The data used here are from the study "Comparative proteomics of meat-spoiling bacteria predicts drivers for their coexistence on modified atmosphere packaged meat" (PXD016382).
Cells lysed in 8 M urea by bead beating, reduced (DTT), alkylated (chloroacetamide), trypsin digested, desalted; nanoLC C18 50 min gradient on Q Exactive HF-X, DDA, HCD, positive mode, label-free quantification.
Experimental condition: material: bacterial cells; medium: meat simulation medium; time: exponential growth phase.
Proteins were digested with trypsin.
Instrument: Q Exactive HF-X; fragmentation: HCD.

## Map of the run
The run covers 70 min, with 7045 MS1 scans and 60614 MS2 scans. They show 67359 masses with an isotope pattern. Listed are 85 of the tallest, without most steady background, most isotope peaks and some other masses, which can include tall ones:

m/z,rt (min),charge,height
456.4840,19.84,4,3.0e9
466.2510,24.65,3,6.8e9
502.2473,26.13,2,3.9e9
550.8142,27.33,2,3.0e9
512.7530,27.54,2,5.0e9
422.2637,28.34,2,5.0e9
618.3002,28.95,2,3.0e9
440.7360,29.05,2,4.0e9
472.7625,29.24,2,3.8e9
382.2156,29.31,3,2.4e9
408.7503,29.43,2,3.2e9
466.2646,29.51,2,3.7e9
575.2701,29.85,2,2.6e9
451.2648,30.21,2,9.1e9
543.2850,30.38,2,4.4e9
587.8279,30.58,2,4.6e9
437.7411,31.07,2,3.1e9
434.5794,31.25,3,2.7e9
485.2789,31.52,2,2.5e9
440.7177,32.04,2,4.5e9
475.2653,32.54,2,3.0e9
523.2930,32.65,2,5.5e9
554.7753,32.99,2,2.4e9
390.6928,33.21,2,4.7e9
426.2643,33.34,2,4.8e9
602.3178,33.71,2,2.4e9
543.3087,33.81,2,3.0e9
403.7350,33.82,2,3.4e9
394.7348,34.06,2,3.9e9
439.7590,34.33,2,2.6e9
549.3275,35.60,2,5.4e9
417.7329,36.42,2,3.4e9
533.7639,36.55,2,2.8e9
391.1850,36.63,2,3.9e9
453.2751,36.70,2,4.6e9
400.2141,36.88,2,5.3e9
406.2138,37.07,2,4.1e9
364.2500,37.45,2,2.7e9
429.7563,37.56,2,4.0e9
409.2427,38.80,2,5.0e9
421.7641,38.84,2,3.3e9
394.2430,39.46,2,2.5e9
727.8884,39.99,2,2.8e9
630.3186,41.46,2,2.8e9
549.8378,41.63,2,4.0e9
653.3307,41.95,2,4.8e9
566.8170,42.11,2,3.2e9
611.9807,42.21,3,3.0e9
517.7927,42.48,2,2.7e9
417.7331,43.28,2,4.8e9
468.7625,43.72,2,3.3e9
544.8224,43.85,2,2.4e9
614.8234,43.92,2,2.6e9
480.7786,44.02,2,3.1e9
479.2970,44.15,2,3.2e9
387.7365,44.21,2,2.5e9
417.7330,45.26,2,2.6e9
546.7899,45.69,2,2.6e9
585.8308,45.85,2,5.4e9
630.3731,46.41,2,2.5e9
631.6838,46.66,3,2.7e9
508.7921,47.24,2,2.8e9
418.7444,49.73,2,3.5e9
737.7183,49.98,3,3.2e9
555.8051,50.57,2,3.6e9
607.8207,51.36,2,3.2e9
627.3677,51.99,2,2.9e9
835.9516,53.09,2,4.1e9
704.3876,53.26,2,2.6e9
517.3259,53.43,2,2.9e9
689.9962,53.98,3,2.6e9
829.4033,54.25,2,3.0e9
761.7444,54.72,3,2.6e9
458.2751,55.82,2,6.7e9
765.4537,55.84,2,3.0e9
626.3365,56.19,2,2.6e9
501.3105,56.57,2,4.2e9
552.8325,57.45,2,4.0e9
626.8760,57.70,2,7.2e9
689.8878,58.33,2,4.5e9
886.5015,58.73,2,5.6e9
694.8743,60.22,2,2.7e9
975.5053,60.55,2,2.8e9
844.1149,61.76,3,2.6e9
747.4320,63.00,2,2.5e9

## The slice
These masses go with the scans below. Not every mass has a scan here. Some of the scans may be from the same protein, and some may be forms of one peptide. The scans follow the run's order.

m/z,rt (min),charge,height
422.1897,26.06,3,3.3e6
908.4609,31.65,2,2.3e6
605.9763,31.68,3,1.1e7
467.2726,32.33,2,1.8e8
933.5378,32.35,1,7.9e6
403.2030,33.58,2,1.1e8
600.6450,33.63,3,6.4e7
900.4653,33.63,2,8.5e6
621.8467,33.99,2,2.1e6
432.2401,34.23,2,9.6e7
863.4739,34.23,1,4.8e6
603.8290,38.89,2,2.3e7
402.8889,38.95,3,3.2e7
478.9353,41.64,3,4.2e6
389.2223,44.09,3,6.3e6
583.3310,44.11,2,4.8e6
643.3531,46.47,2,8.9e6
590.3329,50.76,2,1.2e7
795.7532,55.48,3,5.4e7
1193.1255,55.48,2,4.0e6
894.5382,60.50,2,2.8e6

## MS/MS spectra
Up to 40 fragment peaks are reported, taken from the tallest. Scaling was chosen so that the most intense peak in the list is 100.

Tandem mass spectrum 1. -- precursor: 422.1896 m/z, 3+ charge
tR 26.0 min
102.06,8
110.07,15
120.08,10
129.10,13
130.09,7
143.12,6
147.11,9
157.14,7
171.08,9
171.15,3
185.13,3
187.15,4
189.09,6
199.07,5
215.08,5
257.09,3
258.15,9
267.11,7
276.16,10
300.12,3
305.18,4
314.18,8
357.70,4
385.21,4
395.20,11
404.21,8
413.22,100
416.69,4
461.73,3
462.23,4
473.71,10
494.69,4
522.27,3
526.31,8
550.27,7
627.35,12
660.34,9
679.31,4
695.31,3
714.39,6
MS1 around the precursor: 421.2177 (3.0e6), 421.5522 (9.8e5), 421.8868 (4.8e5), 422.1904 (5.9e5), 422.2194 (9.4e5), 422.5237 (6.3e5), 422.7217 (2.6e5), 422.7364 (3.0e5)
Likeliest peptide: no confident match

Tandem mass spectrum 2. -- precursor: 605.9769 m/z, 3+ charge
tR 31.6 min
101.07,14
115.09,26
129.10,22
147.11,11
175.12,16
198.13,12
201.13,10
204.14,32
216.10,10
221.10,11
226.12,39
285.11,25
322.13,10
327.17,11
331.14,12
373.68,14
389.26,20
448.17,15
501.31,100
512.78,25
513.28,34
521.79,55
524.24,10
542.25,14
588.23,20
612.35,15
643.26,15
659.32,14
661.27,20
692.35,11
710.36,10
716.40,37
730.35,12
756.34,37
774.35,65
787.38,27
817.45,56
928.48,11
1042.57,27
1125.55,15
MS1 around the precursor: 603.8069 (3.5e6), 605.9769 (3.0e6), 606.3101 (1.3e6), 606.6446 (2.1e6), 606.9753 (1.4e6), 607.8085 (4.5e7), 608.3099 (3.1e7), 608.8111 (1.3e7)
Likeliest peptide: M[Oxidation]TTSHSLPQTSQPSIGK
Confidence: high
Fragment assignments:
101.07,14 <imm. Q>
115.09,26 <unassigned>
129.10,22 <y1-H2O>
147.11,11 <y1>
175.12,16 <unassigned>
198.13,12 <int. PQ-CO>
201.13,10 <int. SL>
204.14,32 <y2>
216.10,10 <int. SQ>
221.10,11 <unassigned>
226.12,39 <int. PQ>
285.11,25 <unassigned>
322.13,10 <b6-H2O 2+>
327.17,11 <int. PQT>
331.14,12 <b6 2+>
373.68,14 <unassigned>
389.26,20 <unassigned>
448.17,15 <unassigned>
501.31,100 <y5>
512.78,25 <y10-H2O 2+>
513.28,34 <y10-NH3 2+>
521.79,55 <y10 2+>
524.24,10 <unassigned>
542.25,14 <b10-NH3 2+>
588.23,20 <unassigned>
612.35,15 <y6-NH3>
643.26,15 <b6-H2O>
659.32,14 <unassigned>
661.27,20 <b6>
692.35,11 <unassigned>
710.36,10 <b7-CH4SO>
716.40,37 <y7>
730.35,12 <unassigned>
756.34,37 <b7-H2O>
774.35,65 <b7>
787.38,27 <unassigned>
817.45,56 <y8>
928.48,11 <y9-NH3>
1042.57,27 <y10>
1125.55,15 <unassigned>

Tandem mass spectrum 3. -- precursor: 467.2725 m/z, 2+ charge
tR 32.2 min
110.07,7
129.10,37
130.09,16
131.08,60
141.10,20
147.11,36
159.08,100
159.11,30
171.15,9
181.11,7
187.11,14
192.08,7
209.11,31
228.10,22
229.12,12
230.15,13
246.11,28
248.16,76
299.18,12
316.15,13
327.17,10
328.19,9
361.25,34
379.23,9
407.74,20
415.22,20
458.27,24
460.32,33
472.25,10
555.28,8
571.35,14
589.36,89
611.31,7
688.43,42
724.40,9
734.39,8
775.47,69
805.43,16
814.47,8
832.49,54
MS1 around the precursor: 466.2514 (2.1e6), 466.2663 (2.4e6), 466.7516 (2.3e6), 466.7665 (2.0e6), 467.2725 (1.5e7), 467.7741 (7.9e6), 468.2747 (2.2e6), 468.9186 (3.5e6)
Likeliest peptide: TGSVEVITK
Confidence: very high
Fragment assignments:
110.07,7 <unassigned>
129.10,37 <y1-H2O>
130.09,16 <y1-NH3>
131.08,60 <a2>
141.10,20 <unassigned>
147.11,36 <y1>
159.08,100 <b2>
159.11,30 <int. SV-CO>
171.15,9 <unassigned>
181.11,7 <unassigned>
187.11,14 <int. SV>
192.08,7 <unassigned>
209.11,31 <unassigned>
228.10,22 <b3-H2O>
229.12,12 <int. VE>
230.15,13 <y2-H2O>
246.11,28 <b3>
248.16,76 <y2>
299.18,12 <unassigned>
316.15,13 <int. SVE>
327.17,10 <b4-H2O>
328.19,9 <int. VEV>
361.25,34 <y3>
379.23,9 <y7-H2O 2+>
407.74,20 <y8-H2O 2+>
415.22,20 <int. SVEV>
458.27,24 <precursor-H2O 2+>
460.32,33 <y4>
472.25,10 <unassigned>
555.28,8 <b6-H2O>
571.35,14 <y5-H2O>
589.36,89 <y5>
611.31,7 <unassigned>
688.43,42 <y6>
724.40,9 <unassigned>
734.39,8 <unassigned>
775.47,69 <y7>
805.43,16 <unassigned>
814.47,8 <y8-H2O>
832.49,54 <y8>

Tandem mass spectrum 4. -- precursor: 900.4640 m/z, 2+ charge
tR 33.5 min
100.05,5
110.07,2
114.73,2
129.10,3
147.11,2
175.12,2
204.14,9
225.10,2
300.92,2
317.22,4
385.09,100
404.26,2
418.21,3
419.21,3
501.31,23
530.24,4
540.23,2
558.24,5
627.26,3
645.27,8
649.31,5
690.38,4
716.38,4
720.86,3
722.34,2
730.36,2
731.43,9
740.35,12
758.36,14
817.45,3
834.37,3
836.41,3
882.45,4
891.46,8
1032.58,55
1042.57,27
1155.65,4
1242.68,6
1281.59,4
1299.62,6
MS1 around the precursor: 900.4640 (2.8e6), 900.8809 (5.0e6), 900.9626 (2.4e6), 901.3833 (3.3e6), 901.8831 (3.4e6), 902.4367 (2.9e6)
Compared with scan 2, this peptide measures about 16.00 Da lighter. The peaks in common include that scan's y1, y2, y5, y8 and y10. Moved by the same mass: that scan's b6 to 645.27, b7 to 758.36.
Likeliest peptide: MTTSHSLPQTSQPSIGK
Confidence: very high
Fragment assignments:
100.05,5 <unassigned>
110.07,2 <imm. H>
114.73,2 <unassigned>
129.10,3 <y1-H2O>
147.11,2 <y1>
175.12,2 <unassigned>
204.14,9 <y2>
225.10,2 <int. SH>
300.92,2 <unassigned>
317.22,4 <y3>
385.09,100 <unassigned>
404.26,2 <y4>
418.21,3 <unassigned>
419.21,3 <unassigned>
501.31,23 <y5>
530.24,4 <a5>
540.23,2 <b5-H2O>
558.24,5 <b5>
627.26,3 <unassigned>
645.27,8 <b6>
649.31,5 <unassigned>
690.38,4 <y13 2+>
716.38,4 <unassigned>
720.86,3 <unassigned>
722.34,2 <unassigned>
730.36,2 <a7>
731.43,9 <unassigned>
740.35,12 <b7-H2O>
758.36,14 <b7>
817.45,3 <y8>
834.37,3 <unassigned>
836.41,3 <unassigned>
882.45,4 <unassigned>
891.46,8 <precursor-H2O 2+>
1032.58,55 <unassigned>
1042.57,27 <y10>
1155.65,4 <y11>
1242.68,6 <y12>
1281.59,4 <b12-H2O>
1299.62,6 <b12>

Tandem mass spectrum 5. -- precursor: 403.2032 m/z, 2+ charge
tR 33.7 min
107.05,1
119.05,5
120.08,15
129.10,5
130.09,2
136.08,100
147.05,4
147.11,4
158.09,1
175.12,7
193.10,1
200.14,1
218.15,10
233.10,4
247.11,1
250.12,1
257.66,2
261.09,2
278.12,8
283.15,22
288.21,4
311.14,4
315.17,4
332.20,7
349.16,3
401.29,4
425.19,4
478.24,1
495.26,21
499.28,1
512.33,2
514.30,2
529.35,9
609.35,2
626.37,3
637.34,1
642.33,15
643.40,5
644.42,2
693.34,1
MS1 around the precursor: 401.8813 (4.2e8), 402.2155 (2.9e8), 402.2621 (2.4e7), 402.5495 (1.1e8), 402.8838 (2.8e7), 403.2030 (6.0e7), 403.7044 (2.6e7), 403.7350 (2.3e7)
Likeliest peptide: none found

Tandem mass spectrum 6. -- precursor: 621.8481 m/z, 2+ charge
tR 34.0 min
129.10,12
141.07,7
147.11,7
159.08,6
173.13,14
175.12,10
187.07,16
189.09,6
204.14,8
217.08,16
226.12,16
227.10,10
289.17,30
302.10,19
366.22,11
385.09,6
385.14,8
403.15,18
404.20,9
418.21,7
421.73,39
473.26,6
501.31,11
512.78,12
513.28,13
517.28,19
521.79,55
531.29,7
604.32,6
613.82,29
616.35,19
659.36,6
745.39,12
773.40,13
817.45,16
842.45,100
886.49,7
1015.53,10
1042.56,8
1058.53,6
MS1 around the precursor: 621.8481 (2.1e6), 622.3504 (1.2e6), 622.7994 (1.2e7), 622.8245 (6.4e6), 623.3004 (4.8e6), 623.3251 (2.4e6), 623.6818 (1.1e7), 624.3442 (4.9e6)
Relative to scan 4, the neutral mass is about 557.23 Da lighter. Recurring here: that scan's y1, y2, y5, y8 and y10.
Likeliest peptide: SLPQTSQPSIGK
Confidence: high
Fragment assignments:
129.10,12 <y1-H2O>
141.07,7 <unassigned>
147.11,7 <y1>
159.08,6 <unassigned>
173.13,14 <a2>
175.12,10 <unassigned>
187.07,16 <unassigned>
189.09,6 <unassigned>
204.14,8 <y2>
217.08,16 <unassigned>
226.12,16 <unassigned>
227.10,10 <unassigned>
289.17,30 <unassigned>
302.10,19 <unassigned>
366.22,11 <unassigned>
385.09,6 <unassigned>
385.14,8 <unassigned>
403.15,18 <unassigned>
404.20,9 <unassigned>
418.21,7 <unassigned>
421.73,39 <unassigned>
473.26,6 <y9 2+>
501.31,11 <y5>
512.78,12 <y10-H2O 2+>
513.28,13 <y10-NH3 2+>
517.28,19 <unassigned>
521.79,55 <y10 2+>
531.29,7 <unassigned>
604.32,6 <unassigned>
613.82,29 <unassigned>
616.35,19 <unassigned>
659.36,6 <unassigned>
745.39,12 <unassigned>
773.40,13 <unassigned>
817.45,16 <y8>
842.45,100 <unassigned>
886.49,7 <unassigned>
1015.53,10 <unassigned>
1042.56,8 <y10>
1058.53,6 <unassigned>

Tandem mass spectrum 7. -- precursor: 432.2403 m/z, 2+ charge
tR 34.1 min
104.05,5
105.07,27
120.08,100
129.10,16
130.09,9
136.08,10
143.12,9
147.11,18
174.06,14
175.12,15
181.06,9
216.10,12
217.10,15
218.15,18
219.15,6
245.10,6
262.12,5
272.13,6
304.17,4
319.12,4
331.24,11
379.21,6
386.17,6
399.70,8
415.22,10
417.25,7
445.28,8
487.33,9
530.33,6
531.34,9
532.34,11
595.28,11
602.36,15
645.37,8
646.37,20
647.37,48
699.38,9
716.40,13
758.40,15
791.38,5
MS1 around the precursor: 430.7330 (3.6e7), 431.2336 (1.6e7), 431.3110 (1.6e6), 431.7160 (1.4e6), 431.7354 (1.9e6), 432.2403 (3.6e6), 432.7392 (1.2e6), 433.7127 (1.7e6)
Likeliest peptide: FNDGVIAK
Confidence: very high
Fragment assignments:
104.05,5 <unassigned>
105.07,27 <unassigned>
120.08,100 <imm. F>
129.10,16 <y1-H2O>
130.09,9 <y1-NH3>
136.08,10 <unassigned>
143.12,9 <unassigned>
147.11,18 <y1>
174.06,14 <unassigned>
175.12,15 <unassigned>
181.06,9 <unassigned>
216.10,12 <unassigned>
217.10,15 <unassigned>
218.15,18 <y2>
219.15,6 <unassigned>
245.10,6 <b2-NH3>
262.12,5 <b2>
272.13,6 <int. DGV>
304.17,4 <unassigned>
319.12,4 <unassigned>
331.24,11 <y3>
379.21,6 <unassigned>
386.17,6 <int. NDGV>
399.70,8 <unassigned>
415.22,10 <unassigned>
417.25,7 <unassigned>
445.28,8 <unassigned>
487.33,9 <y5>
530.33,6 <unassigned>
531.34,9 <unassigned>
532.34,11 <unassigned>
595.28,11 <unassigned>
602.36,15 <y6>
645.37,8 <unassigned>
646.37,20 <unassigned>
647.37,48 <unassigned>
699.38,9 <y7-NH3>
716.40,13 <y7>
758.40,15 <unassigned>
791.38,5 <unassigned>

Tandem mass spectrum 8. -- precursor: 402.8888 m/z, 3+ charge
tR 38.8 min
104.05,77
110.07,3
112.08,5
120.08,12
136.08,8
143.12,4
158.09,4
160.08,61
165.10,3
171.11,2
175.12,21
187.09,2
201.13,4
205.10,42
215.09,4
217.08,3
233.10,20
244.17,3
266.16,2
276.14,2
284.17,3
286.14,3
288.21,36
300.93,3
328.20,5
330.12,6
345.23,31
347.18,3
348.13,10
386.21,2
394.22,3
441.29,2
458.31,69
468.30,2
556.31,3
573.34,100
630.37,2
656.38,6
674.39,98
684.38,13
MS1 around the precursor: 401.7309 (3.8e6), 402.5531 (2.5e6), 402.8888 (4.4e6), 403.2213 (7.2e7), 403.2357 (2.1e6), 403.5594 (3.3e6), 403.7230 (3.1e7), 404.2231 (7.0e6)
Likeliest peptide: no reliable match

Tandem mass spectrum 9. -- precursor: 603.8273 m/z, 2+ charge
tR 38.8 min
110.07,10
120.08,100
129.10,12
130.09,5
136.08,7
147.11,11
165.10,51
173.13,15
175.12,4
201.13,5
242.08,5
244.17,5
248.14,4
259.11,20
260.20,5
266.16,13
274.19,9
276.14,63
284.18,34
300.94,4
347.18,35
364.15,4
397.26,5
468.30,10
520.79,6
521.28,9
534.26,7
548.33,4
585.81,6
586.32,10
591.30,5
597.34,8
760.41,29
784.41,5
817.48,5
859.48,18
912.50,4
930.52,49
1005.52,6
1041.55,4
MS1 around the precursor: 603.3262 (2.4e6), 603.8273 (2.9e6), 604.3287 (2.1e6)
Likeliest peptide: FQAVYEAIHK isolated at M+1
Confidence: very high
Fragment assignments:
110.07,10 <imm. H>
120.08,100 <imm. F>
129.10,12 <y1-H2O>
130.09,5 <y1-NH3>
136.08,7 <imm. Y>
147.11,11 <y1>
165.10,51 <unassigned>
173.13,15 <unassigned>
175.12,4 <unassigned>
201.13,5 <unassigned>
242.08,5 <unassigned>
244.17,5 <unassigned>
248.14,4 <a2>
259.11,20 <b2-NH3>
260.20,5 <unassigned>
266.16,13 <y2-H2O>
274.19,9 <unassigned>
276.14,63 <b2>
284.18,34 <y2>
300.94,4 <unassigned>
347.18,35 <b3>
364.15,4 <int. YEA>
397.26,5 <y3>
468.30,10 <y4>
520.79,6 <y9-H2O 2+>
521.28,9 <y9-NH3 2+>
534.26,7 <unassigned>
548.33,4 <unassigned>
585.81,6 <unassigned>
586.32,10 <unassigned>
591.30,5 <b5-H2O>
597.34,8 <y5>
760.41,29 <y6>
784.41,5 <unassigned>
817.48,5 <unassigned>
859.48,18 <y7>
912.50,4 <y8-H2O>
930.52,49 <y8>
1005.52,6 <unassigned>
1041.55,4 <y9-NH3>

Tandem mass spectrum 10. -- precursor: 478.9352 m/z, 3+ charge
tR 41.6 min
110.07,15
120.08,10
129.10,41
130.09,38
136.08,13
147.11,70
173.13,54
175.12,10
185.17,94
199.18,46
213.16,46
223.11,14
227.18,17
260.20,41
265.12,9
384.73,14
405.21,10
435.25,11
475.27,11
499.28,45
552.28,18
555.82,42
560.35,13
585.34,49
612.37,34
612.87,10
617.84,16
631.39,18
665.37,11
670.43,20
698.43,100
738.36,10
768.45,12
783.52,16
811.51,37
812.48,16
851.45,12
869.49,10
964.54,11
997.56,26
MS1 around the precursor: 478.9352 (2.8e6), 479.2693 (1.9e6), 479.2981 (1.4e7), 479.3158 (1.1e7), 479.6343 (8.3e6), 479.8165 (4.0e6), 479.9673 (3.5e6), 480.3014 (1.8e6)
Likeliest peptide: SLGVEHAEPNILR
Confidence: high
Fragment assignments:
110.07,15 <imm. H>
120.08,10 <unassigned>
129.10,41 <unassigned>
130.09,38 <unassigned>
136.08,13 <unassigned>
147.11,70 <unassigned>
173.13,54 <a2>
175.12,10 <y1>
185.17,94 <unassigned>
199.18,46 <unassigned>
213.16,46 <unassigned>
223.11,14 <unassigned>
227.18,17 <unassigned>
260.20,41 <unassigned>
265.12,9 <unassigned>
384.73,14 <unassigned>
405.21,10 <unassigned>
435.25,11 <unassigned>
475.27,11 <y8 2+>
499.28,45 <unassigned>
552.28,18 <unassigned>
555.82,42 <unassigned>
560.35,13 <unassigned>
585.34,49 <unassigned>
612.37,34 <unassigned>
612.87,10 <unassigned>
617.84,16 <y11 2+>
631.39,18 <unassigned>
665.37,11 <y12-H2O 2+>
670.43,20 <unassigned>
698.43,100 <unassigned>
738.36,10 <unassigned>
768.45,12 <unassigned>
783.52,16 <unassigned>
811.51,37 <unassigned>
812.48,16 <y7>
851.45,12 <unassigned>
869.49,10 <unassigned>
964.54,11 <unassigned>
997.56,26 <unassigned>
Another precursor seems to contribute: VIIIGATHAGTAAIK/3 at m/z 479.30, with 147.11 y1 | 213.16 b2 | 260.20 y2 | 560.35 y6 | 631.39 y7 | 768.45 y8 | 869.49 y9 | 997.56 y11

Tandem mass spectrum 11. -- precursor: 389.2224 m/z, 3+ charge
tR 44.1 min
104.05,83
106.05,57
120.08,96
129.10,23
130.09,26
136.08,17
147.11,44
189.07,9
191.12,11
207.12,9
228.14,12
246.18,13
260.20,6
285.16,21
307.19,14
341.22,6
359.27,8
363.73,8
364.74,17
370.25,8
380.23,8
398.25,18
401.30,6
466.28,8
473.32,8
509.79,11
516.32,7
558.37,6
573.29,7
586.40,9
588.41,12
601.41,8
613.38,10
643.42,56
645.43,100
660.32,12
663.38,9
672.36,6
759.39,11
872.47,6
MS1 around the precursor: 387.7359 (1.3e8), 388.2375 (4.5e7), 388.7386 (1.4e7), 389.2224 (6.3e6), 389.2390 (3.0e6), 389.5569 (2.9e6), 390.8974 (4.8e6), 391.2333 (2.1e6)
Likeliest peptide: FSGFRPDVLK
Confidence: very high
Fragment assignments:
104.05,83 <unassigned>
106.05,57 <unassigned>
120.08,96 <imm. F>
129.10,23 <y1-H2O>
130.09,26 <y1-NH3>
136.08,17 <unassigned>
147.11,44 <y1>
189.07,9 <unassigned>
191.12,11 <unassigned>
207.12,9 <a2>
228.14,12 <unassigned>
246.18,13 <unassigned>
260.20,6 <y2>
285.16,21 <unassigned>
307.19,14 <unassigned>
341.22,6 <unassigned>
359.27,8 <y3>
363.73,8 <unassigned>
364.74,17 <unassigned>
370.25,8 <unassigned>
380.23,8 <unassigned>
398.25,18 <unassigned>
401.30,6 <unassigned>
466.28,8 <y8 2+>
473.32,8 <unassigned>
509.79,11 <y9 2+>
516.32,7 <unassigned>
558.37,6 <unassigned>
573.29,7 <unassigned>
586.40,9 <unassigned>
588.41,12 <unassigned>
601.41,8 <unassigned>
613.38,10 <unassigned>
643.42,56 <unassigned>
645.43,100 <unassigned>
660.32,12 <unassigned>
663.38,9 <unassigned>
672.36,6 <unassigned>
759.39,11 <unassigned>
872.47,6 <unassigned>

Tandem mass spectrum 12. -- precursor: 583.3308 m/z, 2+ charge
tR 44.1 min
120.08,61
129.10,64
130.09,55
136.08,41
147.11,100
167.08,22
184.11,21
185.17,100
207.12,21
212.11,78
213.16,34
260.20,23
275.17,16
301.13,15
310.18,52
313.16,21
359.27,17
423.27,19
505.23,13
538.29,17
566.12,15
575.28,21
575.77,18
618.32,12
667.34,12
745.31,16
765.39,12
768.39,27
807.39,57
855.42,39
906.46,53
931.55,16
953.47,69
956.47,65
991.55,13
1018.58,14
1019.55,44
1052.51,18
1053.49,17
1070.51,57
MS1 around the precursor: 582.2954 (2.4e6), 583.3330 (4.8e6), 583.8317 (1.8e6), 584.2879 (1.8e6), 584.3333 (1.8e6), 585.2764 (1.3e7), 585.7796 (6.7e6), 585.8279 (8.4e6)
The same neutral mass as scan 11, in a different charge state and at about the same time. Shared peaks include that scan's y1, y2 and y3.
Likeliest peptide: FSGFRPDVLK
Confidence: very high
Fragment assignments:
120.08,61 <imm. F>
129.10,64 <y1-H2O>
130.09,55 <y1-NH3>
136.08,41 <unassigned>
147.11,100 <y1>
167.08,22 <unassigned>
184.11,21 <unassigned>
185.17,100 <unassigned>
207.12,21 <a2>
212.11,78 <unassigned>
213.16,34 <unassigned>
260.20,23 <y2>
275.17,16 <unassigned>
301.13,15 <unassigned>
310.18,52 <unassigned>
313.16,21 <unassigned>
359.27,17 <y3>
423.27,19 <unassigned>
505.23,13 <unassigned>
538.29,17 <unassigned>
566.12,15 <unassigned>
575.28,21 <unassigned>
575.77,18 <unassigned>
618.32,12 <unassigned>
667.34,12 <unassigned>
745.31,16 <unassigned>
765.39,12 <unassigned>
768.39,27 <unassigned>
807.39,57 <b7>
855.42,39 <unassigned>
906.46,53 <b8>
931.55,16 <y8>
953.47,69 <unassigned>
956.47,65 <unassigned>
991.55,13 <a9>
1018.58,14 <y9>
1019.55,44 <b9>
1052.51,18 <unassigned>
1053.49,17 <unassigned>
1070.51,57 <unassigned>

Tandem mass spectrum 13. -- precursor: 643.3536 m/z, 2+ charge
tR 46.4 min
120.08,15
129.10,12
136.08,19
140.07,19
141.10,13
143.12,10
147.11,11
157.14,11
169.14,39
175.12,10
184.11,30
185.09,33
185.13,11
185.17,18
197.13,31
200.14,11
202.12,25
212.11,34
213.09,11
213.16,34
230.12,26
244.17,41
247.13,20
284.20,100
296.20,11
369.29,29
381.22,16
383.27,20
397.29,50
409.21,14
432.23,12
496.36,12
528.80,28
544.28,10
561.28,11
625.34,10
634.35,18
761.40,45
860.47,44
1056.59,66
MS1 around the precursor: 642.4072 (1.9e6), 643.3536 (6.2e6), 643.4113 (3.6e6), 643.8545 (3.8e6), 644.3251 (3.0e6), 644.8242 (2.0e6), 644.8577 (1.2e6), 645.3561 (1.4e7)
Likeliest peptide: QTPVVSIEGMPK
Confidence: very high
Fragment assignments:
120.08,15 <unassigned>
129.10,12 <y1-H2O>
136.08,19 <unassigned>
140.07,19 <unassigned>
141.10,13 <unassigned>
143.12,10 <unassigned>
147.11,11 <y1>
157.14,11 <unassigned>
169.14,39 <unassigned>
175.12,10 <unassigned>
184.11,30 <unassigned>
185.09,33 <unassigned>
185.13,11 <unassigned>
185.17,18 <unassigned>
197.13,31 <unassigned>
200.14,11 <unassigned>
202.12,25 <a2>
212.11,34 <b2-H2O>
213.09,11 <b2-NH3>
213.16,34 <unassigned>
230.12,26 <b2>
244.17,41 <y2>
247.13,20 <unassigned>
284.20,100 <unassigned>
296.20,11 <int. PVV>
369.29,29 <unassigned>
381.22,16 <unassigned>
383.27,20 <unassigned>
397.29,50 <unassigned>
409.21,14 <b4-NH3>
432.23,12 <y4>
496.36,12 <unassigned>
528.80,28 <y10 2+>
544.28,10 <unassigned>
561.28,11 <y5>
625.34,10 <unassigned>
634.35,18 <precursor-H2O 2+>
761.40,45 <y7>
860.47,44 <y8>
1056.59,66 <y10>

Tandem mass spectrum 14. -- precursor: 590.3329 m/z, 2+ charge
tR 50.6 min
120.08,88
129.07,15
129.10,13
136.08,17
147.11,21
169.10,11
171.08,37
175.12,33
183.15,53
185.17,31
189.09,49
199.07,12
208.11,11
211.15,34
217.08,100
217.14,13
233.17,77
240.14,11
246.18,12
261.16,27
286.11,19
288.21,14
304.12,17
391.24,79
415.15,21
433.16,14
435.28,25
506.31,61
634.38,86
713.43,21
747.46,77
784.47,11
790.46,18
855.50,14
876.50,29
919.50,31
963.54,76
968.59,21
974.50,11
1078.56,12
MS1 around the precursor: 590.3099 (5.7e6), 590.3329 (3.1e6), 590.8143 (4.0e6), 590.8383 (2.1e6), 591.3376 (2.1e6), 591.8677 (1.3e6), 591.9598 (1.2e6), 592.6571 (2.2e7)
Likeliest peptide: FLETQGIPFK
Confidence: high
Fragment assignments:
120.08,88 <imm. F>
129.07,15 <unassigned>
129.10,13 <y1-H2O>
136.08,17 <unassigned>
147.11,21 <y1>
169.10,11 <unassigned>
171.08,37 <unassigned>
175.12,33 <unassigned>
183.15,53 <unassigned>
185.17,31 <unassigned>
189.09,49 <unassigned>
199.07,12 <unassigned>
208.11,11 <unassigned>
211.15,34 <unassigned>
217.08,100 <unassigned>
217.14,13 <unassigned>
233.17,77 <a2>
240.14,11 <unassigned>
246.18,12 <unassigned>
261.16,27 <b2>
286.11,19 <unassigned>
288.21,14 <unassigned>
304.12,17 <unassigned>
391.24,79 <y3>
415.15,21 <unassigned>
433.16,14 <unassigned>
435.28,25 <unassigned>
506.31,61 <unassigned>
634.38,86 <unassigned>
713.43,21 <unassigned>
747.46,77 <unassigned>
784.47,11 <unassigned>
790.46,18 <y7>
855.50,14 <unassigned>
876.50,29 <unassigned>
919.50,31 <y8>
963.54,76 <unassigned>
968.59,21 <unassigned>
974.50,11 <unassigned>
1078.56,12 <unassigned>
Another precursor seems to contribute: TDSELQAFIR/2 at m/z 590.31, with 175.12 y1 | 217.08 b2 | 288.21 y2 | 304.12 b3 | 433.16 b4 | 435.28 y3 | 506.31 y4 | 634.38 y5 | 747.46 y6 | 876.50 y7 | 963.54 y8 | 1078.56 y9

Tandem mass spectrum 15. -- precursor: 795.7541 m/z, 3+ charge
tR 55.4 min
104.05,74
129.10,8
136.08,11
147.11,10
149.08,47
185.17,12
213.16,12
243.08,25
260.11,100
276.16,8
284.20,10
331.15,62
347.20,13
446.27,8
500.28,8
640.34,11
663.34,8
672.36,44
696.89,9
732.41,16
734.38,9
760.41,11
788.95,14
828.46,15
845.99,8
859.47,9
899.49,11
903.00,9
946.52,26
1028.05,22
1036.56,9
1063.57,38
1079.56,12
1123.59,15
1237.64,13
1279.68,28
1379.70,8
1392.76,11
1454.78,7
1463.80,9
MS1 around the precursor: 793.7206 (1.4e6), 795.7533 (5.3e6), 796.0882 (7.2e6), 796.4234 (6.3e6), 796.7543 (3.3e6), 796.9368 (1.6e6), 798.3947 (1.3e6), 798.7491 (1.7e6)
Likeliest peptide: MQAYSDILAIGVSHAGVPEVAEK
Confidence: very high
Fragment assignments:
104.05,74 <imm. M>
129.10,8 <y1-H2O>
136.08,11 <imm. Y>
147.11,10 <y1>
149.08,47 <unassigned>
185.17,12 <unassigned>
213.16,12 <unassigned>
243.08,25 <b2-NH3>
260.11,100 <b2>
276.16,8 <y2>
284.20,10 <unassigned>
331.15,62 <b3>
347.20,13 <y3>
446.27,8 <y4>
500.28,8 <unassigned>
640.34,11 <y13 2+>
663.34,8 <unassigned>
672.36,44 <y6>
696.89,9 <y14 2+>
732.41,16 <y15 2+>
734.38,9 <unassigned>
760.41,11 <unassigned>
788.95,14 <y16 2+>
828.46,15 <y8>
845.99,8 <unassigned>
859.47,9 <unassigned>
899.49,11 <y9>
903.00,9 <y18 2+>
946.52,26 <y19 2+>
1028.05,22 <y20 2+>
1036.56,9 <y10>
1063.57,38 <y21 2+>
1079.56,12 <unassigned>
1123.59,15 <y11>
1237.64,13 <unassigned>
1279.68,28 <y13>
1379.70,8 <unassigned>
1392.76,11 <y14>
1454.78,7 <unassigned>
1463.80,9 <y15>
Another precursor seems to contribute: IVAAGTGYVLNDGSVR/2 at m/z 796.44, with 213.16 b2 | 284.20 b3 | 760.41 y7 | 859.47 y8 | 1079.56 y10 | 1237.64 y12 | 1379.70 y14

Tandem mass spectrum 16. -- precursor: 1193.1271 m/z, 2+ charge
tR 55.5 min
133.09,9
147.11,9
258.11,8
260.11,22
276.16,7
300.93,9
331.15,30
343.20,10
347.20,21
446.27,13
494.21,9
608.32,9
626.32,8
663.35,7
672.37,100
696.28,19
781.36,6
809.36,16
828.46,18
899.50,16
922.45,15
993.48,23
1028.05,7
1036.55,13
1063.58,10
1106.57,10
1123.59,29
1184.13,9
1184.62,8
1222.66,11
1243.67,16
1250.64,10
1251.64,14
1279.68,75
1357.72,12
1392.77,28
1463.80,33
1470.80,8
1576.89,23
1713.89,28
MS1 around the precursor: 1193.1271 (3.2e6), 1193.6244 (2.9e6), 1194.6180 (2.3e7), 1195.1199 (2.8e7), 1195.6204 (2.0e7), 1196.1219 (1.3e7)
Same neutral mass as scan 15, in a different charge state and at about the same time. Shared peaks include that scan's y9, y10, y11, y13, y14, y15, y20 2+ and y21 2+.
Likeliest peptide: MQAYSDILAIGVSHAGVPEVAEK
Confidence: very high
Fragment assignments:
133.09,9 <unassigned>
147.11,9 <y1>
258.11,8 <unassigned>
260.11,22 <b2>
276.16,7 <y2>
300.93,9 <unassigned>
331.15,30 <b3>
343.20,10 <unassigned>
347.20,21 <y3>
446.27,13 <y4>
494.21,9 <b4>
608.32,9 <unassigned>
626.32,8 <unassigned>
663.35,7 <unassigned>
672.37,100 <y6>
696.28,19 <b6>
781.36,6 <a7>
809.36,16 <b7>
828.46,18 <y8>
899.50,16 <y9>
922.45,15 <b8>
993.48,23 <b9>
1028.05,7 <y20 2+>
1036.55,13 <y10>
1063.58,10 <y21 2+>
1106.57,10 <b10>
1123.59,29 <y11>
1184.13,9 <unassigned>
1184.62,8 <precursor-NH3 2+>
1222.66,11 <y12>
1243.67,16 <unassigned>
1250.64,10 <unassigned>
1251.64,14 <unassigned>
1279.68,75 <y13>
1357.72,12 <unassigned>
1392.77,28 <y14>
1463.80,33 <y15>
1470.80,8 <unassigned>
1576.89,23 <y16>
1713.89,28 <b17>

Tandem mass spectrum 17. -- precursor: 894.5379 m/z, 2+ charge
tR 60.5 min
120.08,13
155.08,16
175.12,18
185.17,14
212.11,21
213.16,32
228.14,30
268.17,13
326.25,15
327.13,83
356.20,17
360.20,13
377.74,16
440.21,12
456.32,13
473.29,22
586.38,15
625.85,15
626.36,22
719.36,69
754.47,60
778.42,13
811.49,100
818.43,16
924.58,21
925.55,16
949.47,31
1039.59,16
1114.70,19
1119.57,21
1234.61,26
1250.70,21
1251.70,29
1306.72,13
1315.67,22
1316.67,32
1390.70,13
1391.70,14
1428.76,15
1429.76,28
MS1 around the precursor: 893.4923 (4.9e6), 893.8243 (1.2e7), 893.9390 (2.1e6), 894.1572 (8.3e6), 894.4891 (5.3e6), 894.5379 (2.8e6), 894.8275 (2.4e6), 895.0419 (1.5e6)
Likeliest peptide: VQQFGITQAQILTVLK isolated at M+1
Confidence: very low
Fragment assignments:
120.08,13 <imm. F>
155.08,16 <unassigned>
175.12,18 <unassigned>
185.17,14 <unassigned>
212.11,21 <unassigned>
213.16,32 <unassigned>
228.14,30 <b2>
268.17,13 <unassigned>
326.25,15 <unassigned>
327.13,83 <unassigned>
356.20,17 <b3>
360.20,13 <unassigned>
377.74,16 <unassigned>
440.21,12 <unassigned>
456.32,13 <unassigned>
473.29,22 <unassigned>
586.38,15 <unassigned>
625.85,15 <unassigned>
626.36,22 <unassigned>
719.36,69 <unassigned>
754.47,60 <unassigned>
778.42,13 <unassigned>
811.49,100 <unassigned>
818.43,16 <unassigned>
924.58,21 <unassigned>
925.55,16 <unassigned>
949.47,31 <unassigned>
1039.59,16 <unassigned>
1114.70,19 <y10>
1119.57,21 <unassigned>
1234.61,26 <unassigned>
1250.70,21 <unassigned>
1251.70,29 <unassigned>
1306.72,13 <unassigned>
1315.67,22 <unassigned>
1316.67,32 <unassigned>
1390.70,13 <unassigned>
1391.70,14 <unassigned>
1428.76,15 <b13>
1429.76,28 <b13 iso1>

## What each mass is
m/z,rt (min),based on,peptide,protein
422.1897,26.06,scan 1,no label,-
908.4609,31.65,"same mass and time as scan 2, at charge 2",M[Oxidation]TTSHSLPQTSQPSIGK,DegV family protein (A0A9Q3SZH3)
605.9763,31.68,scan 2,M[Oxidation]TTSHSLPQTSQPSIGK,DegV family protein (A0A9Q3SZH3)
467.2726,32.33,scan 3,TGSVEVITK,DegV family protein (A0A9Q3SZH3)
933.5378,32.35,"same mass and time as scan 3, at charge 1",TGSVEVITK,DegV family protein (A0A9Q3SZH3)
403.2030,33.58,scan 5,no label,-
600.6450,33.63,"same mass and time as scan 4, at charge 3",MTTSHSLPQTSQPSIGK,DegV family protein (A0A9Q3SZH3)
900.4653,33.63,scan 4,MTTSHSLPQTSQPSIGK,DegV family protein (A0A9Q3SZH3)
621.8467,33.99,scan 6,SLPQTSQPSIGK,DegV family protein (A0A9Q3SZH3)
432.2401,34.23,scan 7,FNDGVIAK,DegV family protein (A0A9Q3SZH3)
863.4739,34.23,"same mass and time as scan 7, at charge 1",FNDGVIAK,DegV family protein (A0A9Q3SZH3)
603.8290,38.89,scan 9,FQAVYEAIHK isolated at M+1,DegV family protein (A0A9Q3SZH3)
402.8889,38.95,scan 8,no label,-
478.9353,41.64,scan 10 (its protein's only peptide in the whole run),SLGVEHAEPNILR,rnmV (rests on one peptide)
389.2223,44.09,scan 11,FSGFRPDVLK,nrdH
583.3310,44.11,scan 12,FSGFRPDVLK,nrdH
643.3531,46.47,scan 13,QTPVVSIEGMPK,nrdH
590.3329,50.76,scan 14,FLETQGIPFK,nrdH
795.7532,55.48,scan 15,MQAYSDILAIGVSHAGVPEVAEK,DegV family protein (A0A9Q3SZH3)
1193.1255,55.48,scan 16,MQAYSDILAIGVSHAGVPEVAEK,DegV family protein (A0A9Q3SZH3)
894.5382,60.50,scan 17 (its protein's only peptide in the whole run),VQQFGITQAQILTVLK isolated at M+1 (only a guess),"rnmV, if the peptide is right (rests on one peptide)"

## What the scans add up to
- Scans 2, 3, 4, 6, 7, 9, 15 and 16: 6 peptides of DegV family protein (KIJ12_07760, A0A9Q3SZH3). These scans cover residues 53-79, 196-204 and 214-244 of its 283 residues.
- Scans 11, 12, 13 and 14: 3 peptides of Glutaredoxin-like protein NrdH (nrdH, A0A9Q3XTV9). These scans cover residues 21-30 and 51-72 of its 76 residues.